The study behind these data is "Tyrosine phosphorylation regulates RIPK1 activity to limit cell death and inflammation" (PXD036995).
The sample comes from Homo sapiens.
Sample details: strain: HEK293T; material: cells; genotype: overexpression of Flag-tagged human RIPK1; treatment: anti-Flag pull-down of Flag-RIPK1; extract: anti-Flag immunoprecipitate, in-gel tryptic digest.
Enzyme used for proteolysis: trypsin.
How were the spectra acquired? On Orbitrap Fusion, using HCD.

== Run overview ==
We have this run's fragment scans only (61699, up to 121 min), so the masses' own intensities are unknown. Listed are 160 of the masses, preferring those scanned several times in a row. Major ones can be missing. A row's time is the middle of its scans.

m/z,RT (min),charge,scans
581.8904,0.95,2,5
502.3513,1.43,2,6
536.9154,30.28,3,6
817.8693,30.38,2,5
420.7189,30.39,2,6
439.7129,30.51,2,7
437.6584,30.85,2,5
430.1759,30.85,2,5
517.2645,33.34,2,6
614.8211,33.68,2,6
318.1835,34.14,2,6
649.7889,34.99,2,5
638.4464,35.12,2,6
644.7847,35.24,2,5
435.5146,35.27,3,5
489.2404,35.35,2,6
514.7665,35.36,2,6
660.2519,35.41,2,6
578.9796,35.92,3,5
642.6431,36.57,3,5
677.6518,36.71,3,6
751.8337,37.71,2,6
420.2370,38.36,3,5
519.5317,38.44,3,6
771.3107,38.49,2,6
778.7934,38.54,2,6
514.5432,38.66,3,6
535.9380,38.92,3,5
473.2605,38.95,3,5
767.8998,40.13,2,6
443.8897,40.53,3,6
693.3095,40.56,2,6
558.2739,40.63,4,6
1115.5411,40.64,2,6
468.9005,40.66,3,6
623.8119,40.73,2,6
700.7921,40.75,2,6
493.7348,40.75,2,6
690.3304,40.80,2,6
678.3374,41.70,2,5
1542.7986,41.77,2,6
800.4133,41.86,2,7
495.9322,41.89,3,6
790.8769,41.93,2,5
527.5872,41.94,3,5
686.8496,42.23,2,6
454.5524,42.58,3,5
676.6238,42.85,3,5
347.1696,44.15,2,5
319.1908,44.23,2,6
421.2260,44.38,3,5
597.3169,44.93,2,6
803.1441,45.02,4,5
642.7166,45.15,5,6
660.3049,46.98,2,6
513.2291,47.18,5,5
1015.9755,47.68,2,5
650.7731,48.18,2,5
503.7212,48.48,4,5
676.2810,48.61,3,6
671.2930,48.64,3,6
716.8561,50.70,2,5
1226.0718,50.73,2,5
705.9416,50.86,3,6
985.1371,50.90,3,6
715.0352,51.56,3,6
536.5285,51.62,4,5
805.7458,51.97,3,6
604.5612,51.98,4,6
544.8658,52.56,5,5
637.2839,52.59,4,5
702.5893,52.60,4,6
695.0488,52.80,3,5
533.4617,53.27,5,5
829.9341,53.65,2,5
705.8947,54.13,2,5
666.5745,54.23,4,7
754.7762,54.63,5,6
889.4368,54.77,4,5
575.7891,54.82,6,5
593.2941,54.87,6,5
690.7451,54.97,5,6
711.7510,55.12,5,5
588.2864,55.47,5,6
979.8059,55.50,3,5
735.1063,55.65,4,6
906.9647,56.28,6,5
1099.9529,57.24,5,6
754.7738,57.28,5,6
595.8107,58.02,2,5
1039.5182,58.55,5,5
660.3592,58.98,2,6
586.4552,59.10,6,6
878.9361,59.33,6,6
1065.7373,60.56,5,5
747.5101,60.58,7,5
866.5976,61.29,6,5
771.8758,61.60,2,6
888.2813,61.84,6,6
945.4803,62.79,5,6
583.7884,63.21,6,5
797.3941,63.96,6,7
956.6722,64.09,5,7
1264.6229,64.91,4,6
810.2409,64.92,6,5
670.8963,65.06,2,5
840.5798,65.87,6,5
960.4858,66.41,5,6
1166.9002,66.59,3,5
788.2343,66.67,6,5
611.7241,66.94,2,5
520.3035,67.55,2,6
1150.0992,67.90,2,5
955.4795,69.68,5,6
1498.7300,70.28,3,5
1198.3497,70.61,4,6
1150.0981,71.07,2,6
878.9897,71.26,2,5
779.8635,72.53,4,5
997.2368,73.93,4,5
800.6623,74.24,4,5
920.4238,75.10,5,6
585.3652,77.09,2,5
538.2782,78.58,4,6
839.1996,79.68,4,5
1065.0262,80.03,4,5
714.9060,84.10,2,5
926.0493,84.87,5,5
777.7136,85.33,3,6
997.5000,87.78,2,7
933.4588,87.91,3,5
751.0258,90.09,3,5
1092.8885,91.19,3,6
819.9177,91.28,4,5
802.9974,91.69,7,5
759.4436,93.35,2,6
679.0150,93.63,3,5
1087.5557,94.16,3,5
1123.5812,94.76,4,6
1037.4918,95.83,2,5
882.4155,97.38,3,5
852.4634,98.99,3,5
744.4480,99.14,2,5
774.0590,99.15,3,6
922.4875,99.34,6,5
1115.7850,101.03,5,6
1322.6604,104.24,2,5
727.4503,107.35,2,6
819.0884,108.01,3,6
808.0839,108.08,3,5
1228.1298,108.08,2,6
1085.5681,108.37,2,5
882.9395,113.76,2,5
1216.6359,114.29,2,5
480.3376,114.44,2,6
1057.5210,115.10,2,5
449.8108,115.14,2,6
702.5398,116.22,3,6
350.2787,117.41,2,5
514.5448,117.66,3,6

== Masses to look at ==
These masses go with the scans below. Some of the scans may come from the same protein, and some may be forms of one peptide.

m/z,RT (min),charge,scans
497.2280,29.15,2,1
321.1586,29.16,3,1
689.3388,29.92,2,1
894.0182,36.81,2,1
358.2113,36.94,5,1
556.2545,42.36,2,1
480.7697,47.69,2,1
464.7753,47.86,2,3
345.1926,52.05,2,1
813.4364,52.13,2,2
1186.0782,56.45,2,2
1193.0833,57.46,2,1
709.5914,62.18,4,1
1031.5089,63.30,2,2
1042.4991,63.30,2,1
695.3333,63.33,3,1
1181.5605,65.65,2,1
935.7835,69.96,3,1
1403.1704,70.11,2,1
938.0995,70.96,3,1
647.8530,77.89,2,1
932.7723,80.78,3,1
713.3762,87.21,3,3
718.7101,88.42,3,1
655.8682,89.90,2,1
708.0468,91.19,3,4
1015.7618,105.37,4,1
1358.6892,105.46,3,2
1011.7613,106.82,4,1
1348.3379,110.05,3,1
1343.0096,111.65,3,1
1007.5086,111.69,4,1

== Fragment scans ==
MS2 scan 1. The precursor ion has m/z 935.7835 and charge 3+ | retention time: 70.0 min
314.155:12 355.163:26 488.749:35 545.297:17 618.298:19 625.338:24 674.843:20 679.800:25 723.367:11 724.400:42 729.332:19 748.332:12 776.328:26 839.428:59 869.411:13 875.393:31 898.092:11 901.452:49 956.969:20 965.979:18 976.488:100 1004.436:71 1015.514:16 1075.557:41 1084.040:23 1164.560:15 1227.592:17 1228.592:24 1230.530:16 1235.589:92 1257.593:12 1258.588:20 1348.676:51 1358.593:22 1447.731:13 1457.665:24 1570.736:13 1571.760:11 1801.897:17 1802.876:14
Matches: {"ISMFC(+57.02)HVEPEQVIC(+57.02)VHDVSSIYR": "99%"}
From: CTP synthase 1 (CTPS1, P17812)
Fragment annotation: y(5) at 625.338; y(6) at 724.400; y(7) at 839.428; y(8) at 976.488; y(8)(2+) at 488.749; y(9) at 1075.557; y(10) at 1235.589; y(10)(2+) at 618.298; y(11) at 1348.676; y(11)(2+) at 674.843; y(12) at 1447.731; y(15) at 1801.897; y(15)(2+) at 901.452; y(16)(2+) at 965.979; y(17)(2+) at 1015.514; y(18)(2+) at 1084.040; b(6) at 776.328; b(7) at 875.393; b(8) at 1004.436; b(10) at 1230.530; b(11) at 1358.593; b(11)(2+) at 679.800; b(12) at 1457.665; b(12)(2+) at 729.332; b(13) at 1570.736; y(16)-H2O(2+) at 956.969; y(20)-H2O(2+) at 1228.592; b(3)-H2O at 314.155; a(6) at 748.332; internal PEQ at 355.163

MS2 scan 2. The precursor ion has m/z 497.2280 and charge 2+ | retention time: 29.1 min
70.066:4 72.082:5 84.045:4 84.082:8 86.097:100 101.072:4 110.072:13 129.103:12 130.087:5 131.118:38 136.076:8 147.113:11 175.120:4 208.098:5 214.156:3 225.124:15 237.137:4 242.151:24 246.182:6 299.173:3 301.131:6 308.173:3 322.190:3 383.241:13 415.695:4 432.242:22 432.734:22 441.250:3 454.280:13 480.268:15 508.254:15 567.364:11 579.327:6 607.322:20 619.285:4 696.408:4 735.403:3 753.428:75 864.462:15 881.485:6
Matches: {"YHEAW(+31.99)QK": "30%"}
From: CTP synthase 1 (CTPS1, P17812), if the peptide is right
Fragment annotation: y(1) at 147.113; y(6)(2+) at 415.695; b(2) at 301.131; y(1)-H2O at 129.103; y(1)-NH3 at 130.087; imm E-H2O at 84.045; imm K-NH3 at 84.082; imm Q at 101.072; imm H at 110.072; imm Y at 136.076

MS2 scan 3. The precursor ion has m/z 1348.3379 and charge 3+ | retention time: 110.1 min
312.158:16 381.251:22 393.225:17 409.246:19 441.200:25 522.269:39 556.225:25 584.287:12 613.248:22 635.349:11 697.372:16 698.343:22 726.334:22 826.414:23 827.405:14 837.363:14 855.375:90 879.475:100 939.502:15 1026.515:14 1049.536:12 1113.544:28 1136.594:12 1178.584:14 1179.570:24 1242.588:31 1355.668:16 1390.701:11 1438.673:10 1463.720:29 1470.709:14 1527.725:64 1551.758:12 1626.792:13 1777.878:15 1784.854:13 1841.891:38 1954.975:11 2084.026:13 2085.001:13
Matches: {"(-17.03)-QALIPVDEDGLEPQVC(+57.02)VIELGGTVGDIESM(+15.99)PFIEAFR": "90%"}
From: CTP synthase 1 (CTPS1, P17812)
Fragment annotation: y(3) at 393.225; y(4) at 522.269; y(5) at 635.349; y(7) at 879.475; y(8) at 1026.515; y(9) at 1113.544; y(10) at 1242.588; y(11) at 1355.668; y(12) at 1470.709; y(13) at 1527.725; y(14) at 1626.792; y(16) at 1784.854; y(17) at 1841.891; y(18) at 1954.975; y(19) at 2084.026; y(25)(2+) at 1390.701; b(4) at 409.246; y(10)-CH4SO at 1178.584; y(13)-CH4SO at 1463.720; y(17)-CH4SO at 1777.878; a(4) at 381.251; internal PVD at 312.158; internal PVDE at 441.200; internal PVDED at 556.225; internal PQVC(+57.02)V at 584.287; internal PVDEDG at 613.248; internal PQVC(+57.02)VI at 697.372

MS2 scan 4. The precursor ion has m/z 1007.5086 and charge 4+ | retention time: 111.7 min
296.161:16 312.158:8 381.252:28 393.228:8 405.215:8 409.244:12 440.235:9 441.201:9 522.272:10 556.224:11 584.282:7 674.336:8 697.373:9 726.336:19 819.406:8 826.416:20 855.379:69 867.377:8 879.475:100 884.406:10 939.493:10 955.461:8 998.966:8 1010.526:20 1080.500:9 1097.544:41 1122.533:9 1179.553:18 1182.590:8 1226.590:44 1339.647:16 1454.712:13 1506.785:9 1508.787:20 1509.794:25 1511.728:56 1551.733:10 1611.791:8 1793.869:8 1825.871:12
Against scan 3, this peptide measures about 15.99 Da lighter. Shared peaks include that scan's b(4), y(3), y(4) and y(7). Moved by the same mass: that scan's y(8) to 1010.526, y(9) to 1097.544, y(10) to 1226.590, y(12) to 1454.712, y(13) to 1511.728.
Matches: {"(-17.03)-QALIPVDEDGLEPQVC(+57.02)VIELGGTVGDIESMPFIEAFR": "90%"}
From: CTP synthase 1 (CTPS1, P17812)
Fragment annotation: y(3) at 393.228; y(4) at 522.272; y(7) at 879.475; y(7)(2+) at 440.235; y(8) at 1010.526; y(9) at 1097.544; y(10) at 1226.590; y(11) at 1339.647; y(12) at 1454.712; y(13) at 1511.728; y(17) at 1825.871; b(3) at 296.161; b(4) at 409.244; y(9)-NH3 at 1080.500; a(4) at 381.252; internal PVD at 312.158; internal PVDE at 441.201; internal PVDED at 556.224; internal PQVC(+57.02)VI at 697.373

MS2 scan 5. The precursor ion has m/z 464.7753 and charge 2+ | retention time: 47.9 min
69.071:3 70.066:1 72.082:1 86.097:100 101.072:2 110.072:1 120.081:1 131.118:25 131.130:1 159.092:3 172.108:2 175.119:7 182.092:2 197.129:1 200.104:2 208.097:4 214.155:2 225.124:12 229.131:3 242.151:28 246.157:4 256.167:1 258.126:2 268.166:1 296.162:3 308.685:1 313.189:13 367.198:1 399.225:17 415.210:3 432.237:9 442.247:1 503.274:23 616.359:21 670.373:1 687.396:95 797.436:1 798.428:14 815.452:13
Matches: {"IQAIAWAR": "99%"}
From: CTP synthase 1 (CTPS1, P17812)
Fragment annotation: y(1) at 175.119; y(2) at 246.157; y(3) at 432.237; y(4) at 503.274; y(5) at 616.359; y(5)(2+) at 308.685; y(6) at 687.396; y(7) at 815.452; b(2) at 242.151; b(3) at 313.189; y(2)-NH3 at 229.131; y(3)-NH3 at 415.210; y(6)-NH3 at 670.373; y(7)-NH3 at 798.428; b(2)-NH3 at 225.124; b(3)-NH3 at 296.162; a(2) at 214.155; internal QA-CO at 172.108; internal QA at 200.104; internal AIA at 256.167; internal AW at 258.126; internal AIAW at 442.247; imm L/I at 86.097; imm Q at 101.072; imm W at 159.092

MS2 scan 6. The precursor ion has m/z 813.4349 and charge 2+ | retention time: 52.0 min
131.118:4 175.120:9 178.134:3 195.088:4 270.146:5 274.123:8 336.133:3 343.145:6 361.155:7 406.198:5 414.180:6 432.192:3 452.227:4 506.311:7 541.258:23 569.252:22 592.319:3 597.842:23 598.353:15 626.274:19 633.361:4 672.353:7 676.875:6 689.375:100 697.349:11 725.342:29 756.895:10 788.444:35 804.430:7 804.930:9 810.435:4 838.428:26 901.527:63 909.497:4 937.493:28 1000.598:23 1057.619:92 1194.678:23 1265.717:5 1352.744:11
Matches: {"LC(+57.02)SAHGVLVPGGFGVR": "99%"}
From: CTP synthase 1 (CTPS1, P17812)
Fragment annotation: y(1) at 175.120; y(6) at 592.319; y(7) at 689.375; y(8) at 788.444; y(9) at 901.527; y(10) at 1000.598; y(11) at 1057.619; y(12) at 1194.678; y(12)(2+) at 597.842; y(13) at 1265.717; y(13)(2+) at 633.361; y(14) at 1352.744; y(14)(2+) at 676.875; y(15)(2+) at 756.895; b(2) at 274.123; b(3) at 361.155; b(4) at 432.192; b(5) at 569.252; b(6) at 626.274; b(7) at 725.342; b(8) at 838.428; b(9) at 937.493; y(7)-NH3 at 672.353; b(3)-H2O at 343.145; b(4)-H2O at 414.180; a(5) at 541.258; a(7) at 697.349; a(8) at 810.435; a(9) at 909.497; precursor-H2O(2+) at 804.430; internal HG at 195.088; precursor-H2O(2+) M+1 at 804.930

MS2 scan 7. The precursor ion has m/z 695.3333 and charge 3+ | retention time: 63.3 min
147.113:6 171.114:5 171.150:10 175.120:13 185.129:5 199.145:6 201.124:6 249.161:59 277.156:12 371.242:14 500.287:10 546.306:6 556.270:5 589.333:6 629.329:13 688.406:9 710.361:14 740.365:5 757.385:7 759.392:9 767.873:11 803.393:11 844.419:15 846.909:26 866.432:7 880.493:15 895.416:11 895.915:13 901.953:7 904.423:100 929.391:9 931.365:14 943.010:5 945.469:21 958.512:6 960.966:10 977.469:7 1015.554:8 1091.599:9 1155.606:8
Matches: {"YIDSADLEPITSQEEPVR, carrying a sodium ion in place of a proton (+21.982 Da) at an undetermined site": "90%"}
From: CTP synthase 1 (CTPS1, P17812)
Fragment annotation: y(1) at 175.120; y(3) at 371.242; y(4) at 500.287; y(5) at 629.329; y(6) at 757.385; y(7) at 844.419; y(8) at 945.469; y(10) at 1155.606; y(12)(2+) at 710.361; y(13)(2+) at 767.873; y(14)(2+) at 803.393; y(15)(2+) at 846.909; y(16)(2+) at 904.423; y(17)(2+) at 960.966; b(2) at 277.156; b(8) at 929.391; y(6)-NH3 at 740.365; y(16)-H2O(2+) at 895.416; y(16)-NH3(2+) at 895.915; a(2) at 249.161

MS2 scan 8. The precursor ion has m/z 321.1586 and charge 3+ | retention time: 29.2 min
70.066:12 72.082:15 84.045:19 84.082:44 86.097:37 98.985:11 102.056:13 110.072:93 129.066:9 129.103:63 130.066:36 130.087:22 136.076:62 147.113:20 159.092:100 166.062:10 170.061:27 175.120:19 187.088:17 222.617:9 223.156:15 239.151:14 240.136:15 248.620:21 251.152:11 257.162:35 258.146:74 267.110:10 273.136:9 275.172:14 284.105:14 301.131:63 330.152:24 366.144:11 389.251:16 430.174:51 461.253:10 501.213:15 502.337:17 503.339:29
Matches: {"YHEAWQK": "99%"}
From: CTP synthase 1 (CTPS1, P17812)
Fragment annotation: y(1) at 147.113; y(2) at 275.172; y(3) at 461.253; b(2) at 301.131; b(3) at 430.174; b(4) at 501.213; y(1)-H2O at 129.103; y(1)-NH3 at 130.087; y(2)-H2O at 257.162; y(2)-NH3 at 258.146; y(3)-NH3(2+) at 222.617; a(2) at 273.136; internal HE at 267.110; imm E-H2O at 84.045; imm K-NH3 at 84.082; imm E at 102.056; imm H at 110.072; imm Y at 136.076; imm W at 159.092

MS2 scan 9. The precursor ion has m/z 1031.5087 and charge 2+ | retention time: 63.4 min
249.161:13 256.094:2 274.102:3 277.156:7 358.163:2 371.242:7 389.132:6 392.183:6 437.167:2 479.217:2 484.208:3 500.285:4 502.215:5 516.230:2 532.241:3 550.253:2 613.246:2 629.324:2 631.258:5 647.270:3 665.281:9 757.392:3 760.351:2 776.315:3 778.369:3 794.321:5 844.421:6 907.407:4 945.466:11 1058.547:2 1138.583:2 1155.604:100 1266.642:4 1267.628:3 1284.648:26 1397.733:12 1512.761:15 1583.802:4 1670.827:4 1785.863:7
Compared with scan 7, this peptide measures about 21.98 Da lighter. Shared peaks include scan 7's b(2), y(3), y(4), y(5), y(6), y(7), y(8) and y(10). Moved by the same mass: that scan's b(8) to 907.407.
Matches: {"YIDSADLEPITSQEEPVR": "99%"}
From: CTP synthase 1 (CTPS1, P17812)
Fragment annotation: y(3) at 371.242; y(4) at 500.285; y(5) at 629.324; y(6) at 757.392; y(7) at 844.421; y(8) at 945.466; y(9) at 1058.547; y(10) at 1155.604; y(11) at 1284.648; y(12) at 1397.733; y(13) at 1512.761; y(14) at 1583.802; y(15) at 1670.827; y(16) at 1785.863; b(2) at 277.156; b(3) at 392.183; b(4) at 479.217; b(5) at 550.253; b(6) at 665.281; b(7) at 778.369; b(8) at 907.407; y(10)-NH3 at 1138.583; y(11)-H2O at 1266.642; y(11)-NH3 at 1267.628; b(5)-H2O at 532.241; b(6)-H2O at 647.270; b(7)-H2O at 760.351; a(2) at 249.161; internal DSA-H2O at 256.094; internal DSA at 274.102; internal DLE at 358.163; internal DSAD at 389.132; internal QEEP at 484.208

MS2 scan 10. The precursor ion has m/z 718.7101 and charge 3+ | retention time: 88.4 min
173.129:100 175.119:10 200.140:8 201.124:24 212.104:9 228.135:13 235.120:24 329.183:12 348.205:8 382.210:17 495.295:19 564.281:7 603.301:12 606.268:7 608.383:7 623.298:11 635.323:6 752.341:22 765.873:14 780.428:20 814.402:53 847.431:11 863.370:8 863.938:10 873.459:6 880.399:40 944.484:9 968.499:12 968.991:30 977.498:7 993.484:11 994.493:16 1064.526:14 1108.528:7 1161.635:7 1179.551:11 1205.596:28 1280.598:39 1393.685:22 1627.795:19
Matches: {"TVQVVPHITDAIQEW(+31.99)VMR": "45%", "TVQVVPHITDAIQEWVM(+31.99)R": "45%"}
Positional isomers that this scan does not fully resolve.
From: CTP synthase 1 (CTPS1, P17812)
Fragment annotation under the best match: y(1) at 175.119; y(4) at 623.298; y(5) at 752.341; y(6) at 880.399; y(7) at 993.484; y(8) at 1064.526; y(9) at 1179.551; y(10) at 1280.598; y(11) at 1393.685; y(12)(2+) at 765.873; y(13) at 1627.795; y(13)(2+) at 814.402; y(14)(2+) at 863.938; y(16)(2+) at 977.498; b(2) at 201.124; b(3) at 329.183; b(11) at 1161.635; y(4)-NH3 at 606.268; y(6)-NH3 at 863.370; y(16)-H2O(2+) at 968.499; y(16)-NH3(2+) at 968.991; a(2) at 173.129; internal VQ-CO at 200.140; internal VQ at 228.135; internal PH at 235.120; internal PHI at 348.205; internal PHITD at 564.281

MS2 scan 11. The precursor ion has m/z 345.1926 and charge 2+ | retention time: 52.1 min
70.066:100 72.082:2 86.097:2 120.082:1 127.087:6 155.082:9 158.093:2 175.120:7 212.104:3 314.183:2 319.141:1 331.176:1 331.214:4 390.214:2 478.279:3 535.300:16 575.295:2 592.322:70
Matches: {"PGGFGVR": "99%"}
From: CTP synthase 1 (CTPS1, P17812)
Fragment annotation: y(1) at 175.120; y(3) at 331.214; y(4) at 478.279; y(5) at 535.300; y(6) at 592.322; b(2) at 155.082; b(3) at 212.104; y(1)-NH3 at 158.093; y(3)-NH3 at 314.183; y(6)-NH3 at 575.295; a(2) at 127.087; internal GGFG at 319.141; imm P at 70.066; imm V at 72.082; imm F at 120.082

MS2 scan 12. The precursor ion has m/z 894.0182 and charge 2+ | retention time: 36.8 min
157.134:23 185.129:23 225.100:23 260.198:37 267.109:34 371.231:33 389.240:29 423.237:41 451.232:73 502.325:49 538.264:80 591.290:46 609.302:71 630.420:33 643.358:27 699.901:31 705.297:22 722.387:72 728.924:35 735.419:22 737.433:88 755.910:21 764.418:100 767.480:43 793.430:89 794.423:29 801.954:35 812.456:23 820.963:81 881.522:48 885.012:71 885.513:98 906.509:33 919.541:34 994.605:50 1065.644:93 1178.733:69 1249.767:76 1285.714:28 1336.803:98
Matches: {"ALEHSALAINHKLEIK": "99%"}
From: CTP synthase 1 (CTPS1, P17812)
Fragment annotation: y(2) at 260.198; y(3) at 389.240; y(4) at 502.325; y(5) at 630.420; y(6) at 767.480; y(7) at 881.522; y(8) at 994.605; y(9) at 1065.644; y(10) at 1178.733; y(11) at 1249.767; y(12) at 1336.803; y(13)(2+) at 737.433; y(14)(2+) at 801.954; b(2) at 185.129; b(4) at 451.232; b(5) at 538.264; b(6) at 609.302; b(7) at 722.387; b(8) at 793.430; b(9) at 906.509; b(12) at 1285.714; b(12)(2+) at 643.358; b(13)(2+) at 699.901; b(14)(2+) at 764.418; b(15)(2+) at 820.963; y(3)-H2O at 371.231; y(13)-NH3(2+) at 728.924; b(6)-H2O at 591.290; b(14)-NH3(2+) at 755.910; b(15)-NH3(2+) at 812.456; a(2) at 157.134; a(4) at 423.237; precursor-H2O(2+) at 885.012; internal HS at 225.100; internal EH at 267.109; precursor-H2O(2+) M+1 at 885.513

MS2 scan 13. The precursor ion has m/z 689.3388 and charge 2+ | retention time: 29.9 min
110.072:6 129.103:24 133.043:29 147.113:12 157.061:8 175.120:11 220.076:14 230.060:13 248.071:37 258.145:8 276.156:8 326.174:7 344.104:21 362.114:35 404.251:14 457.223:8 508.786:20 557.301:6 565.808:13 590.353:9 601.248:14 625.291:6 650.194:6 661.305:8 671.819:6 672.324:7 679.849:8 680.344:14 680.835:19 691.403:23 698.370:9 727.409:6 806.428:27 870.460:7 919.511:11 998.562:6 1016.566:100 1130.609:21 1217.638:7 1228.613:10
Matches: {"C(+57.02)SNPLDTSVKEK": "99%"}
From: CTP synthase 1 (CTPS1, P17812)
Fragment annotation: y(1) at 147.113; y(2) at 276.156; y(3) at 404.251; y(5) at 590.353; y(6) at 691.403; y(7) at 806.428; y(8) at 919.511; y(9) at 1016.566; y(9)(2+) at 508.786; y(10) at 1130.609; y(10)(2+) at 565.808; y(11) at 1217.638; b(2) at 248.071; b(3) at 362.114; y(1)-H2O at 129.103; y(2)-H2O at 258.145; y(9)-H2O at 998.562; b(2)-H2O at 230.060; b(3)-H2O at 344.104; a(1) at 133.043; a(2) at 220.076; internal PLD at 326.174

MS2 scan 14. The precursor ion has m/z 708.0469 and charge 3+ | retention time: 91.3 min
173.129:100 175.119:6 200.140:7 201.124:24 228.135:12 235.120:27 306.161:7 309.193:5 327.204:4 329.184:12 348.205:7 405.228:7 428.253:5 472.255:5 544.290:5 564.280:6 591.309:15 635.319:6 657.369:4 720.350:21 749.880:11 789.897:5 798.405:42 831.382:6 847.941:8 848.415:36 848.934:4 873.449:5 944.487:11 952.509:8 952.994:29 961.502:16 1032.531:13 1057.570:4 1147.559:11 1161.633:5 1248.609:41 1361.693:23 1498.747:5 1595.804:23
Matches: {"TVQVVPHITDAIQEWVMR": "99%"}
From: CTP synthase 1 (CTPS1, P17812)
Fragment annotation: y(1) at 175.119; y(2) at 306.161; y(3) at 405.228; y(4) at 591.309; y(5) at 720.350; y(6) at 848.415; y(7) at 961.502; y(8) at 1032.531; y(9) at 1147.559; y(10) at 1248.609; y(11) at 1361.693; y(12) at 1498.747; y(12)(2+) at 749.880; y(13) at 1595.804; y(13)(2+) at 798.405; y(14)(2+) at 847.941; b(2) at 201.124; b(3) at 329.184; b(4) at 428.253; b(11) at 1161.633; y(6)-NH3 at 831.382; y(13)-NH3(2+) at 789.897; y(16)-H2O(2+) at 952.509; y(16)-NH3(2+) at 952.994; a(2) at 173.129; internal VQ-CO at 200.140; internal VQ at 228.135; internal PH at 235.120; internal VQV at 327.204; internal PHI at 348.205; internal PHITD at 564.280; internal PHITDA at 635.319

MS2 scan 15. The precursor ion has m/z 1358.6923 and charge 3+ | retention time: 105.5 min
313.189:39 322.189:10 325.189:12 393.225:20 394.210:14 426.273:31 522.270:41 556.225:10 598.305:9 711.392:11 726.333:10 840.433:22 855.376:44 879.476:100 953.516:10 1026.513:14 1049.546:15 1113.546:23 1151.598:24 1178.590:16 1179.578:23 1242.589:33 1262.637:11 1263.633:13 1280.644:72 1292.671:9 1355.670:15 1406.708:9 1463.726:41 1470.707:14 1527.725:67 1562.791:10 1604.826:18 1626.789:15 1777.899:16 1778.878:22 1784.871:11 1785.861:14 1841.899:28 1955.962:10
Matches: {"QALIPVDEDGLEPQVC(+57.02)VIE(+14.02)LGGTVGDIESM(+15.99)PFIEAFR": "35%"}
From: CTP synthase 1 (CTPS1, P17812), if the peptide is right
Fragment annotation: y(2) at 322.189; y(3) at 393.225; y(4) at 522.270; y(7) at 879.476; y(8) at 1026.513; y(9) at 1113.546; y(10) at 1242.589; y(11) at 1355.670; y(12) at 1470.707; y(13) at 1527.725; y(14) at 1626.789; y(16) at 1784.871; y(17) at 1841.899; b(3) at 313.189; b(4) at 426.273; b(11) at 1151.598; b(12) at 1280.644; b(15) at 1604.826; y(9)-CH4SO at 1049.546; y(10)-CH4SO at 1178.590; y(12)-CH4SO at 1406.708; y(13)-CH4SO at 1463.726; y(14)-CH4SO at 1562.791; b(12)-H2O at 1262.637; internal PQV at 325.189; internal PVDED at 556.225; b(12)-H2O M+1 at 1263.633; y(16) M+1 at 1785.861

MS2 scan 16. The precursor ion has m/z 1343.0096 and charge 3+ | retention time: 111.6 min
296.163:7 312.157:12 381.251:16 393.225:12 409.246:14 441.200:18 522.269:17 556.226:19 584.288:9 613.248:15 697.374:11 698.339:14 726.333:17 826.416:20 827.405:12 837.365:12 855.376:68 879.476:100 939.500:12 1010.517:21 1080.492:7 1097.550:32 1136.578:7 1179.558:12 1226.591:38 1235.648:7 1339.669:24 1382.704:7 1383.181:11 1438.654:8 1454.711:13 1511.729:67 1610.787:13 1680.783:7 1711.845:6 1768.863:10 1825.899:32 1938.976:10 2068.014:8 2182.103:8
Same neutral mass as scan 4, in a different charge state and at about the same time. The peaks in common include scan 4's y(7), y(8), y(9), y(10), y(11), y(12), y(13) and y(17).
Matches: {"(-17.03)-QALIPVDEDGLEPQVC(+57.02)VIELGGTVGDIESMPFIEAFR": "99%"}
From: CTP synthase 1 (CTPS1, P17812)
Fragment annotation: y(3) at 393.225; y(4) at 522.269; y(7) at 879.476; y(8) at 1010.517; y(9) at 1097.550; y(10) at 1226.591; y(11) at 1339.669; y(12) at 1454.711; y(13) at 1511.729; y(14) at 1610.787; y(15) at 1711.845; y(16) at 1768.863; y(17) at 1825.899; y(18) at 1938.976; y(19) at 2068.014; y(25)(2+) at 1382.704; b(3) at 296.163; b(4) at 409.246; a(4) at 381.251; internal PVD at 312.157; internal PVDE at 441.200; internal PVDED at 556.226; internal PQVC(+57.02)V at 584.288; internal PVDEDG at 613.248; internal PQVC(+57.02)VI at 697.374

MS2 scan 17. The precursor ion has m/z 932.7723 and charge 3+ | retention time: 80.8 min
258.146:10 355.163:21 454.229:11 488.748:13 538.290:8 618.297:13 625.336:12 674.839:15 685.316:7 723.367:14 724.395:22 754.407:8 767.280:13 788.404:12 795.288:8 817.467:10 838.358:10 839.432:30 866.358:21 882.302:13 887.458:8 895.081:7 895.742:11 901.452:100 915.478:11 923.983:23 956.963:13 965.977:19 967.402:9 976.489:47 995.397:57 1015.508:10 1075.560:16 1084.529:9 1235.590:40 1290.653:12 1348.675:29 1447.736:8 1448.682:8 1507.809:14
Compared with scan 1, the neutral mass is about 9.03 Da lighter. The peaks in common include that scan's y(10), y(10)(2+), y(11), y(11)(2+), y(12), y(15)(2+), y(16)(2+) and y(17)(2+). Moved by the same mass: scan 1's b(6) to 767.280, b(7) to 866.358, b(8) to 995.397.
Matches: {"ISMFC(+47.98)HVEPEQVIC(+57.02)VHDVSSIYR": "80%"}
From: CTP synthase 1 (CTPS1, P17812), if the peptide is right
Fragment annotation: y(5) at 625.336; y(6) at 724.395; y(7) at 839.432; y(8) at 976.489; y(8)(2+) at 488.748; y(9) at 1075.560; y(10) at 1235.590; y(10)(2+) at 618.297; y(11) at 1348.675; y(11)(2+) at 674.839; y(12) at 1447.736; y(13)(2+) at 788.404; y(15)(2+) at 901.452; y(16)(2+) at 965.977; y(17)(2+) at 1015.508; b(6) at 767.280; b(7) at 866.358; b(8) at 995.397; y(16)-H2O(2+) at 956.963; a(7) at 838.358; a(8) at 967.402; internal PEQ at 355.163; internal PEQV at 454.229

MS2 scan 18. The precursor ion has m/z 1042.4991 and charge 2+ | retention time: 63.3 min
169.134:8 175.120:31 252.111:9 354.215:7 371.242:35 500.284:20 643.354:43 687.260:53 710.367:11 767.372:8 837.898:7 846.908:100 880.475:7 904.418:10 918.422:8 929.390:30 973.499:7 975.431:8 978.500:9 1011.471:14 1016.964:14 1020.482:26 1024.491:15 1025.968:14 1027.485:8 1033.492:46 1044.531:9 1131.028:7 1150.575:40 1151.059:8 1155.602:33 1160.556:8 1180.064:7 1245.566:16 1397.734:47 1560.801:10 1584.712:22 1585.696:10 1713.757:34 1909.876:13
Matches: {"YIDSADLEPITSQEEPVR, carrying a sodium ion in place of a proton (+21.982 Da) at an undetermined site": "40%"}
From: CTP synthase 1 (CTPS1, P17812), if the peptide is right
Fragment annotation: y(1) at 175.120; y(3) at 371.242; y(4) at 500.284; y(10) at 1155.602; y(12) at 1397.734; y(16)(2+) at 904.418; b(6) at 687.260; b(8) at 929.390; b(14) at 1584.712; b(15) at 1713.757; b(17) at 1909.876; y(3)-NH3 at 354.215; precursor-H2O(2+) at 1033.492

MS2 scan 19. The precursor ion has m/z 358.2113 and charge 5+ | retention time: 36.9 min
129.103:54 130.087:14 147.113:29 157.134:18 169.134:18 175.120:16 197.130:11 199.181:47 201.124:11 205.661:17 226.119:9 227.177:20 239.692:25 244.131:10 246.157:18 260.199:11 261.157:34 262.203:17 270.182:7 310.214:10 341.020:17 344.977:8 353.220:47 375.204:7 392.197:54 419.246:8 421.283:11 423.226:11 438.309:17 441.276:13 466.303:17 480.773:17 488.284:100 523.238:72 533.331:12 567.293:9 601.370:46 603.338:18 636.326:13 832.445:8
Matches: {"ALEHSALAINHKLEIK": "90%"}
From: CTP synthase 1 (CTPS1, P17812)
Fragment annotation: y(1) at 147.113; y(2) at 260.199; y(9)(2+) at 533.331; b(4)(2+) at 226.119; y(1)-H2O at 129.103; y(1)-NH3 at 130.087; a(2) at 157.134
Probably mixed in: IKPVLMMNK (3+), giving y(2) at 261.157; y(3) at 392.197; b(4) at 438.309; y(4) at 523.238; y(7) at 832.445

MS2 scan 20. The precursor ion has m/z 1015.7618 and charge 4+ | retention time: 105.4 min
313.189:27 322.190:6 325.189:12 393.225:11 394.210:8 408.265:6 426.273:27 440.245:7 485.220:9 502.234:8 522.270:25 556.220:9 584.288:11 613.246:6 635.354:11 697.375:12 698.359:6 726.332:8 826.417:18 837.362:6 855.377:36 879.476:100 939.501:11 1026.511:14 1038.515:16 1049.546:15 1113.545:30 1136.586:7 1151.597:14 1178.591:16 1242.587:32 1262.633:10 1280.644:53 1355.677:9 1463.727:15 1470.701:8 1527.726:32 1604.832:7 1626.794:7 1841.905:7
Compared with scan 3, the neutral mass is about 17.03 Da heavier. Recurring here: that scan's y(7), y(8), y(9), y(10), y(11), y(12), y(13) and y(14). Moved by the same mass: that scan's b(4) to 426.273.
Matches: {"QALIPVDEDGLEPQVC(+57.02)VIELGGTVGDIESM(+15.99)PFIEAFR": "99%"}
From: CTP synthase 1 (CTPS1, P17812)
Fragment annotation: y(2) at 322.190; y(3) at 393.225; y(4) at 522.270; y(5) at 635.354; y(7) at 879.476; y(7)(2+) at 440.245; y(8) at 1026.511; y(9) at 1113.545; y(10) at 1242.587; y(11) at 1355.677; y(12) at 1470.701; y(13) at 1527.726; y(14) at 1626.794; b(3) at 313.189; b(4) at 426.273; b(10) at 1038.515; b(11) at 1151.597; b(12) at 1280.644; b(15) at 1604.832; y(9)-CH4SO at 1049.546; y(10)-CH4SO at 1178.591; y(13)-CH4SO at 1463.727; b(4)-H2O at 408.265; b(12)-H2O at 1262.633; internal PQV at 325.189; internal PQVC(+57.02) at 485.220; internal C(+57.02)VIE at 502.234; internal PQVC(+57.02)V at 584.288; internal PVDEDG at 613.246; internal PQVC(+57.02)VI at 697.375

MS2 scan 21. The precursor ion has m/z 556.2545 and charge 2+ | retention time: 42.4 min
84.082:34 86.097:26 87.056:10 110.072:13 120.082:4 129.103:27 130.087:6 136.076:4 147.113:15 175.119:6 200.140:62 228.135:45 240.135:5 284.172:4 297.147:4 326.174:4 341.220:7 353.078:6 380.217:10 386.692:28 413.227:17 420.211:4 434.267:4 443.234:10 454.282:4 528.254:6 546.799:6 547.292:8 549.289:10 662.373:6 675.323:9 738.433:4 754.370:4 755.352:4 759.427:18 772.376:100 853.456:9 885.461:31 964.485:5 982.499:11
Matches: {"C(+47.98)SNPLDTSVK": "70%"}
From: CTP synthase 1 (CTPS1, P17812), if the peptide is right
Fragment annotation: y(1) at 147.113; y(5) at 549.289; y(6) at 662.373; y(7) at 759.427; y(7)(2+) at 380.217; b(3) at 353.078; y(1)-H2O at 129.103; y(1)-NH3 at 130.087; imm K-NH3 at 84.082; imm L/I at 86.097; imm N at 87.056

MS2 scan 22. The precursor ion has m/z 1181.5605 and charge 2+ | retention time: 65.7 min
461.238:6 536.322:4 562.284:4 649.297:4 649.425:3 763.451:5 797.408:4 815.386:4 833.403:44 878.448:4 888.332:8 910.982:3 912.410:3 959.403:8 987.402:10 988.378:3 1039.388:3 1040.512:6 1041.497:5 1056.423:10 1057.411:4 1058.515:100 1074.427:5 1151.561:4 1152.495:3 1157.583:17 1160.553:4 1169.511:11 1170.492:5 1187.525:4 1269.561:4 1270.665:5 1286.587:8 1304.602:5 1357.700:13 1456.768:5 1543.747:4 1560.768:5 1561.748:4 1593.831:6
Matches: {"ENFC(+47.98)NIHVSLVPQPSSTGEQK": "85%"}
From: CTP synthase 1 (CTPS1, P17812)
Fragment annotation: y(4) at 461.238; y(5) at 562.284; y(8) at 833.403; y(10) at 1058.515; y(11) at 1157.583; y(12) at 1270.665; y(13) at 1357.700; y(14) at 1456.768; y(15) at 1593.831; y(17)(2+) at 910.982; b(11) at 1304.602; y(8)-H2O at 815.386; y(10)-H2O at 1040.512; y(10)-NH3 at 1041.497; b(7)-H2O at 888.332; b(8)-H2O at 987.402; b(8)-NH3 at 988.378; b(9)-H2O at 1074.427; b(10)-H2O at 1187.525; b(11)-H2O at 1286.587

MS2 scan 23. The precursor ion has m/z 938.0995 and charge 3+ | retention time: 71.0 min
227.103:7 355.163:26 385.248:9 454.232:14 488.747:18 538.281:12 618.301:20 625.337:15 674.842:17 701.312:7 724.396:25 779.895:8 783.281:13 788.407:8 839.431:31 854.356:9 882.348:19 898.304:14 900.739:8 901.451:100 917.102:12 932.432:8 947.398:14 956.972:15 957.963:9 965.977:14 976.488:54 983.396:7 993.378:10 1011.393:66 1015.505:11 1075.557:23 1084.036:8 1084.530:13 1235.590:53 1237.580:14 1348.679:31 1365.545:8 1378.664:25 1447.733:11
Against scan 1, the neutral mass is about 6.95 Da heavier. The peaks in common include that scan's y(10)(2+), y(11), y(11)(2+), y(12), y(15)(2+), y(16)(2+), y(17)(2+) and y(18)(2+). Moved by the same mass: scan 1's b(6) to 783.281, b(7) to 882.348, b(8) to 1011.393, b(11) to 1365.545.
Matches: {"ISM(+15.99)FC(+47.98)HVEPEQVIC(+57.02)VHDVSSIYR": "85%"}
From: CTP synthase 1 (CTPS1, P17812)
Fragment annotation: y(5) at 625.337; y(6) at 724.396; y(7) at 839.431; y(8) at 976.488; y(8)(2+) at 488.747; y(9) at 1075.557; y(9)(2+) at 538.281; y(10) at 1235.590; y(10)(2+) at 618.301; y(11) at 1348.679; y(11)(2+) at 674.842; y(12) at 1447.733; y(13)(2+) at 788.407; y(15)(2+) at 901.451; y(16)(2+) at 965.977; y(17)(2+) at 1015.505; y(18)(2+) at 1084.036; b(6) at 783.281; b(7) at 882.348; b(8) at 1011.393; b(11) at 1365.545; y(13)-NH3(2+) at 779.895; y(16)-H2O(2+) at 956.972; b(8)-CH4SO at 947.398; b(8)-H2O at 993.378; a(7) at 854.356; a(8) at 983.396; precursor-NH3(3+) at 932.432; internal EP at 227.103; internal PEQ at 355.163; internal PEQV at 454.232; y(18)(2+) M+1 at 1084.530

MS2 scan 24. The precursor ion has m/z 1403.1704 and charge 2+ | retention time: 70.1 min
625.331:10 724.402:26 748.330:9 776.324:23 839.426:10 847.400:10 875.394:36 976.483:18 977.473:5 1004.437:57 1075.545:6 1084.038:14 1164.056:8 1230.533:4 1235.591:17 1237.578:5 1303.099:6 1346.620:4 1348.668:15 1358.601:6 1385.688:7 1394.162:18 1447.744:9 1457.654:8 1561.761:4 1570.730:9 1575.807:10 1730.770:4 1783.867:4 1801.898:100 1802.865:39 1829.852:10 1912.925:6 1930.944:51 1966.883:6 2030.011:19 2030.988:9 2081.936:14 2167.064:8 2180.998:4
Same neutral mass as scan 1, at another charge and at about the same time. Recurring here: that scan's y(7), y(8), y(9), y(10), y(11), y(12), y(15) and y(18)(2+).
Matches: {"ISMFC(+57.02)HVEPEQVIC(+57.02)VHDVSSIYR": "99%"}
From: CTP synthase 1 (CTPS1, P17812)
Fragment annotation: y(5) at 625.331; y(6) at 724.402; y(7) at 839.426; y(8) at 976.483; y(9) at 1075.545; y(10) at 1235.591; y(11) at 1348.668; y(12) at 1447.744; y(13) at 1575.807; y(15) at 1801.898; y(16) at 1930.944; y(17) at 2030.011; y(18) at 2167.064; y(18)(2+) at 1084.038; y(19)(2+) at 1164.056; y(20)(2+) at 1237.578; y(21)(2+) at 1303.099; y(22)(2+) at 1346.620; b(6) at 776.324; b(7) at 875.394; b(8) at 1004.437; b(10) at 1230.533; b(11) at 1358.601; b(12) at 1457.654; b(13) at 1570.730; b(14) at 1730.770; b(15) at 1829.852; b(16) at 1966.883; b(17) at 2081.936; b(18) at 2180.998; y(15)-H2O at 1783.867; y(16)-H2O at 1912.925; a(6) at 748.330; a(7) at 847.400; precursor-H2O(2+) at 1394.162

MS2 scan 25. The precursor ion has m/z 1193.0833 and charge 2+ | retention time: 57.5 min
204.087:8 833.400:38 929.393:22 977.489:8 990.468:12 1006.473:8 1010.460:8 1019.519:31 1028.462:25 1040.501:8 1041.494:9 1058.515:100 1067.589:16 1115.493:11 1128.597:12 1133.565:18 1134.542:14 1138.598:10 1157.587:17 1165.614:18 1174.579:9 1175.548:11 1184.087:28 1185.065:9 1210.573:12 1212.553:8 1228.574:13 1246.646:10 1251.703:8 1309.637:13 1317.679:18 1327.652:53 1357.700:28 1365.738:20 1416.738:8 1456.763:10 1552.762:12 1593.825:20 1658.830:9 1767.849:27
Matches: {"E(+14.02)NFC(+57.02)NIHVSLVPQPSSTGEQK": "35%"}
From: CTP synthase 1 (CTPS1, P17812), if the peptide is right
Fragment annotation: y(8) at 833.400; y(10) at 1058.515; y(11) at 1157.587; y(13) at 1357.700; y(14) at 1456.763; y(15) at 1593.825; b(7) at 929.393; b(8) at 1028.462; b(9) at 1115.493; b(10) at 1228.574; b(11) at 1327.652; b(13) at 1552.762; y(10)-H2O at 1040.501; y(10)-NH3 at 1041.494; b(8)-H2O at 1010.460; b(10)-H2O at 1210.573; b(11)-H2O at 1309.637; precursor-H2O(2+) at 1184.087

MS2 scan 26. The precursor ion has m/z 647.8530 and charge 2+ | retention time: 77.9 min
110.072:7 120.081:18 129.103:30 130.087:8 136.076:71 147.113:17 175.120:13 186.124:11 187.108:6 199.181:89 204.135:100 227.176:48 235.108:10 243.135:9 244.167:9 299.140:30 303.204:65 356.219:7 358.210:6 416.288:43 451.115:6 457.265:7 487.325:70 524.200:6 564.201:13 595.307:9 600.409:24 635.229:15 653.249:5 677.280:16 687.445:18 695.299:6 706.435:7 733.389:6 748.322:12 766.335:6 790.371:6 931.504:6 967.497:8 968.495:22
Matches: {"LLETC(+47.98)SIALVGK": "90%"}
From: CTP synthase 1 (CTPS1, P17812)
Fragment annotation: y(1) at 147.113; y(2) at 204.135; y(3) at 303.204; y(4) at 416.288; y(5) at 487.325; y(6) at 600.409; y(7) at 687.445; b(2) at 227.176; b(3) at 356.219; b(4) at 457.265; b(6) at 695.299; y(1)-H2O at 129.103; y(1)-NH3 at 130.087; y(2)-H2O at 186.124; y(2)-NH3 at 187.108; b(6)-H2O at 677.280; b(7)-H2O at 790.371; a(2) at 199.181; internal LE at 243.135

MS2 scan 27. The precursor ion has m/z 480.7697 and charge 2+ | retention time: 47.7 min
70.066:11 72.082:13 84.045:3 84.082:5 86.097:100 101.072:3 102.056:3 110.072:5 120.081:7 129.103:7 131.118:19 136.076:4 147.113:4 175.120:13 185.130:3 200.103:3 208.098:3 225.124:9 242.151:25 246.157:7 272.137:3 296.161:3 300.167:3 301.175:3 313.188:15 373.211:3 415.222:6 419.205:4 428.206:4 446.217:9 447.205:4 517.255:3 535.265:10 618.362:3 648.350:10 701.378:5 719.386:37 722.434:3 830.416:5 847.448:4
Compared with scan 5, the neutral mass is about 31.99 Da heavier. The peaks in common include scan 5's b(2), b(3), y(1) and y(2). Shifted by that mass: that scan's y(4) to 535.265, y(5) to 648.350, y(6) to 719.386, y(7) to 847.448.
Matches: {"IQAIAW(+31.99)AR": "90%"}
From: CTP synthase 1 (CTPS1, P17812)
Fragment annotation: y(1) at 175.120; y(2) at 246.157; y(4) at 535.265; y(5) at 648.350; y(6) at 719.386; y(7) at 847.448; b(2) at 242.151; b(3) at 313.188; y(3)-H2O at 446.217; y(3)-NH3 at 447.205; y(4)-H2O at 517.255; y(7)-NH3 at 830.416; b(2)-NH3 at 225.124; b(3)-NH3 at 296.161; internal AI at 185.130; internal QA at 200.103; imm Q-NH3 at 84.045; imm L/I at 86.097; imm Q at 101.072

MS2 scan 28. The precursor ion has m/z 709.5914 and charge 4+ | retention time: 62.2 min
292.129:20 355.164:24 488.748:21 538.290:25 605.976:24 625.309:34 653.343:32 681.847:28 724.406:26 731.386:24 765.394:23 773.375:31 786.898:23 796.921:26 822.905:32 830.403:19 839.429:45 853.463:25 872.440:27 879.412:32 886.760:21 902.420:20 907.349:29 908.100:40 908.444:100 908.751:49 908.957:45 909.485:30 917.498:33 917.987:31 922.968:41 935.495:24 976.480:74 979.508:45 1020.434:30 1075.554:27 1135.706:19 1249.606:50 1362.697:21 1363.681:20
Matches: {"ISM(+15.99)FC(+57.02)HVEPEQVIC(+71.04)VHDVSSIYR": "35%"}
From: CTP synthase 1 (CTPS1, P17812), if the peptide is right
Fragment annotation: y(4) at 538.290; y(6) at 724.406; y(7) at 839.429; y(8) at 976.480; y(8)(2+) at 488.748; y(9) at 1075.554; y(10) at 1249.606; y(10)(2+) at 625.309; y(11) at 1362.697; y(11)(2+) at 681.847; y(12)(2+) at 731.386; y(15)(2+) at 908.444; y(15)(3+) at 605.976; y(22)(3+) at 908.100; b(8) at 1020.434; y(13)-NH3(2+) at 786.898; internal PEQ at 355.164

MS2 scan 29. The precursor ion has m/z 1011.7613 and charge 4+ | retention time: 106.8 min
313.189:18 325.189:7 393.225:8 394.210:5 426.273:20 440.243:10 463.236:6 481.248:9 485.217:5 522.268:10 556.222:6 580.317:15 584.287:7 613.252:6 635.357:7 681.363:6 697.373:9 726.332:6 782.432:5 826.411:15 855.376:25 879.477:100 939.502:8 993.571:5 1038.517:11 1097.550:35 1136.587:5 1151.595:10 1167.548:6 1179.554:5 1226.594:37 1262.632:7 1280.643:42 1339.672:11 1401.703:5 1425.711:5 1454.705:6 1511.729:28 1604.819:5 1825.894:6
Relative to scan 20, the neutral mass is about 16.00 Da lighter. Shared peaks include scan 20's b(11), b(12), b(15), y(3), y(4), y(5), y(7) and y(7)(2+). Shifted by that mass: that scan's y(9) to 1097.550, y(10) to 1226.594, y(11) to 1339.672, y(12) to 1454.705, y(13) to 1511.729.
Matches: {"QALIPVDEDGLEPQVC(+57.02)VIELGGTVGDIESMPFIEAFR": "90%"}
From: CTP synthase 1 (CTPS1, P17812)
Fragment annotation: y(3) at 393.225; y(4) at 522.268; y(5) at 635.357; y(6) at 782.432; y(7) at 879.477; y(7)(2+) at 440.243; y(9) at 1097.550; y(10) at 1226.594; y(11) at 1339.672; y(12) at 1454.705; y(13) at 1511.729; y(17) at 1825.894; b(3) at 313.189; b(4) at 426.273; b(10) at 1038.517; b(11) at 1151.595; b(12) at 1280.643; b(15) at 1604.819; b(12)-H2O at 1262.632; internal PQV at 325.189; internal PQVC(+57.02) at 485.217; internal PQVC(+57.02)V at 584.287; internal PVDEDG at 613.252; internal PQVC(+57.02)VI at 697.373

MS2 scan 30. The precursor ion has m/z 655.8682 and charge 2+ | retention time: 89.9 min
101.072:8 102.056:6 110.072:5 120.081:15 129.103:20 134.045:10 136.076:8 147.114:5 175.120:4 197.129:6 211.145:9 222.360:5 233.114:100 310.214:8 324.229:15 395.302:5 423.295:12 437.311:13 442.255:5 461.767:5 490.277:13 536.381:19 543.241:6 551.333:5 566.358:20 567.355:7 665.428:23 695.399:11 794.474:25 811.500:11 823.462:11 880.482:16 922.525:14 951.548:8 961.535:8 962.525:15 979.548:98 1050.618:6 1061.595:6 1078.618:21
Matches: {"VPLLLEEQGVVD": "98%"}
From: CTP synthase 1 (CTPS1, P17812)
Fragment annotation: y(1) at 134.045; y(2) at 233.114; b(2) at 197.129; b(3) at 310.214; b(4) at 423.295; b(5) at 536.381; b(6) at 665.428; b(7) at 794.474; b(8) at 922.525; b(9) at 979.548; b(10) at 1078.618; b(9)-H2O at 961.535; b(9)-NH3 at 962.525; b(10)-NH3 at 1061.595; a(4) at 395.302; a(9) at 951.548; a(10) at 1050.618; internal PL at 211.145; internal PLL at 324.229; internal PLLL at 437.311; internal PLLLE at 566.358; internal PLLLEE at 695.399; imm Q at 101.072; imm E at 102.056

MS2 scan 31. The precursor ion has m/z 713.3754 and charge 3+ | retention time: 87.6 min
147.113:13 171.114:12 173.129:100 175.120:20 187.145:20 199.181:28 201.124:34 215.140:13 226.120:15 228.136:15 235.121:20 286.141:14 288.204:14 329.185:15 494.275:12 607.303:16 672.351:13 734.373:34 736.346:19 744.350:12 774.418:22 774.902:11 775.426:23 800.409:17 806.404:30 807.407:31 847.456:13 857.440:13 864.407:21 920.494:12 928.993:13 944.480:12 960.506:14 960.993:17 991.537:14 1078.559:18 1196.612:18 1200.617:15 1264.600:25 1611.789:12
Compared with scan 14, the neutral mass is about 15.99 Da heavier. The peaks in common include that scan's b(2), b(3) and y(1). Moved by the same mass: that scan's y(4) to 607.303, y(5) to 736.346, y(6) to 864.407, y(10) to 1264.600, y(13) to 1611.789.
Matches: {"TVQVVPHITDAIQEWVM(+15.99)R": "90%"}
From: CTP synthase 1 (CTPS1, P17812)
Fragment annotation: y(1) at 175.120; y(4) at 607.303; y(5) at 736.346; y(6) at 864.407; y(10) at 1264.600; y(13) at 1611.789; y(13)(2+) at 806.404; b(2) at 201.124; b(3) at 329.185; y(5)-CH4SO at 672.351; y(6)-CH4SO at 800.409; y(16)-H2O(2+) at 960.506; y(16)-NH3(2+) at 960.993; a(2) at 173.129; internal IT-CO at 187.145; internal IT at 215.140; internal VQ at 228.136; internal PH at 235.121

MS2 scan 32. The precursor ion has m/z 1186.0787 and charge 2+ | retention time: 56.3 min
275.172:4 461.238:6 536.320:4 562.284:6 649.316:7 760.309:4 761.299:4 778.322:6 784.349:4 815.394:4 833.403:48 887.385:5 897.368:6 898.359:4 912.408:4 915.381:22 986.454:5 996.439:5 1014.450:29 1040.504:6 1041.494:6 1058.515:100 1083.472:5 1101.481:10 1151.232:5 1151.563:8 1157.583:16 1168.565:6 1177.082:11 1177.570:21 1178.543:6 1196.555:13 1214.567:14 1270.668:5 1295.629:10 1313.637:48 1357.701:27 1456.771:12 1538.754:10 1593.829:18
Compared with scan 22, the neutral mass is about 9.04 Da heavier. Recurring here: scan 22's y(5), y(8), y(10), y(11), y(12), y(13), y(14) and y(15). Moved by the same mass: scan 22's b(11) to 1313.637.
Matches: {"ENFC(+57.02)NIHVSLVPQPSSTGEQK": "99%"}
From: CTP synthase 1 (CTPS1, P17812)
Fragment annotation: y(2) at 275.172; y(4) at 461.238; y(5) at 562.284; y(6) at 649.316; y(8) at 833.403; y(10) at 1058.515; y(11) at 1157.583; y(12) at 1270.668; y(13) at 1357.701; y(14) at 1456.771; y(15) at 1593.829; b(6) at 778.322; b(7) at 915.381; b(8) at 1014.450; b(9) at 1101.481; b(10) at 1214.567; b(11) at 1313.637; b(13) at 1538.754; y(8)-H2O at 815.394; y(10)-H2O at 1040.504; y(10)-NH3 at 1041.494; b(6)-H2O at 760.309; b(6)-NH3 at 761.299; b(7)-H2O at 897.368; b(7)-NH3 at 898.359; b(8)-H2O at 996.439; b(9)-H2O at 1083.472; b(10)-H2O at 1196.555; b(11)-H2O at 1295.629; a(7) at 887.385; a(8) at 986.454; precursor-NH3(2+) at 1177.570

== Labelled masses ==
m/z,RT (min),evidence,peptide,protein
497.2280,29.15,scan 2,YHEAW(+31.99)QK (only a guess),"CTPS1, if the peptide is right"
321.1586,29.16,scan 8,YHEAWQK,CTPS1
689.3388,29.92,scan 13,C(+57.02)SNPLDTSVKEK,CTPS1
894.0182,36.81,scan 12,ALEHSALAINHKLEIK,CTPS1
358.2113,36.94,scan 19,ALEHSALAINHKLEIK,CTPS1
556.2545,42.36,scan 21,C(+47.98)SNPLDTSVK (uncertain),"CTPS1, if the peptide is right"
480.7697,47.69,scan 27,IQAIAW(+31.99)AR,CTPS1
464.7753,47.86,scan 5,IQAIAWAR,CTPS1
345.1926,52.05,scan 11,PGGFGVR,CTPS1
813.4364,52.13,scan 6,LC(+57.02)SAHGVLVPGGFGVR,CTPS1
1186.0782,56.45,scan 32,ENFC(+57.02)NIHVSLVPQPSSTGEQK,CTPS1
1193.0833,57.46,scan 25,E(+14.02)NFC(+57.02)NIHVSLVPQPSSTGEQK (only a guess),"CTPS1, if the peptide is right"
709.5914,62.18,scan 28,ISM(+15.99)FC(+57.02)HVEPEQVIC(+71.04)VHDVSSIYR (only a guess),"CTPS1, if the peptide is right"
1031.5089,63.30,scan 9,YIDSADLEPITSQEEPVR,CTPS1
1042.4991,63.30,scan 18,"YIDSADLEPITSQEEPVR plus a sodium ion in place of a proton (+21.982 Da), site not determined (only a guess)","CTPS1, if the peptide is right"
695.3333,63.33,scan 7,YIDSADLEPITSQEEPVR with a sodium ion in place of a proton (+21.982 Da); the site is not settled,CTPS1
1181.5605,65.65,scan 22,ENFC(+47.98)NIHVSLVPQPSSTGEQK,CTPS1
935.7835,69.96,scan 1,ISMFC(+57.02)HVEPEQVIC(+57.02)VHDVSSIYR,CTPS1
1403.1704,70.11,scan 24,ISMFC(+57.02)HVEPEQVIC(+57.02)VHDVSSIYR,CTPS1
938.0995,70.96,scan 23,ISM(+15.99)FC(+47.98)HVEPEQVIC(+57.02)VHDVSSIYR,CTPS1
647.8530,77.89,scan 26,LLETC(+47.98)SIALVGK,CTPS1
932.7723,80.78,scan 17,ISMFC(+47.98)HVEPEQVIC(+57.02)VHDVSSIYR (uncertain),"CTPS1, if the peptide is right"
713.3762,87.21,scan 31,TVQVVPHITDAIQEWVM(+15.99)R,CTPS1
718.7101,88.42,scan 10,TVQVVPHITDAIQEW(+31.99)VMR (site uncertain),CTPS1
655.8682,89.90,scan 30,VPLLLEEQGVVD,CTPS1
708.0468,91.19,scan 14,TVQVVPHITDAIQEWVMR,CTPS1
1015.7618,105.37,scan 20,QALIPVDEDGLEPQVC(+57.02)VIELGGTVGDIESM(+15.99)PFIEAFR,CTPS1
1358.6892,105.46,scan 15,QALIPVDEDGLEPQVC(+57.02)VIE(+14.02)LGGTVGDIESM(+15.99)PFIEAFR (only a guess),"CTPS1, if the peptide is right"
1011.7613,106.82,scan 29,QALIPVDEDGLEPQVC(+57.02)VIELGGTVGDIESMPFIEAFR,CTPS1
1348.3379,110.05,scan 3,(-17.03)-QALIPVDEDGLEPQVC(+57.02)VIELGGTVGDIESM(+15.99)PFIEAFR,CTPS1
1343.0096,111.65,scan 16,(-17.03)-QALIPVDEDGLEPQVC(+57.02)VIELGGTVGDIESMPFIEAFR,CTPS1
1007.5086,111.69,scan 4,(-17.03)-QALIPVDEDGLEPQVC(+57.02)VIELGGTVGDIESMPFIEAFR,CTPS1

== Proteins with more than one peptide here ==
- Scans 1, 3, 4, 5, 6, 7, 8, 9, 10, 11, 12, 13, 14, 16, 19, 20, 22, 23, 24, 26, 27, 29, 30, 31 and 32: 13 peptides of CTP synthase 1 (CTPS1, P17812). These scans cover residues 110-164, 173-193, 218-264, 295-306, 320-376 and 382-389 of its 591 residues. Scans 2, 15, 17, 18, 21, 25 and 28 may belong here too.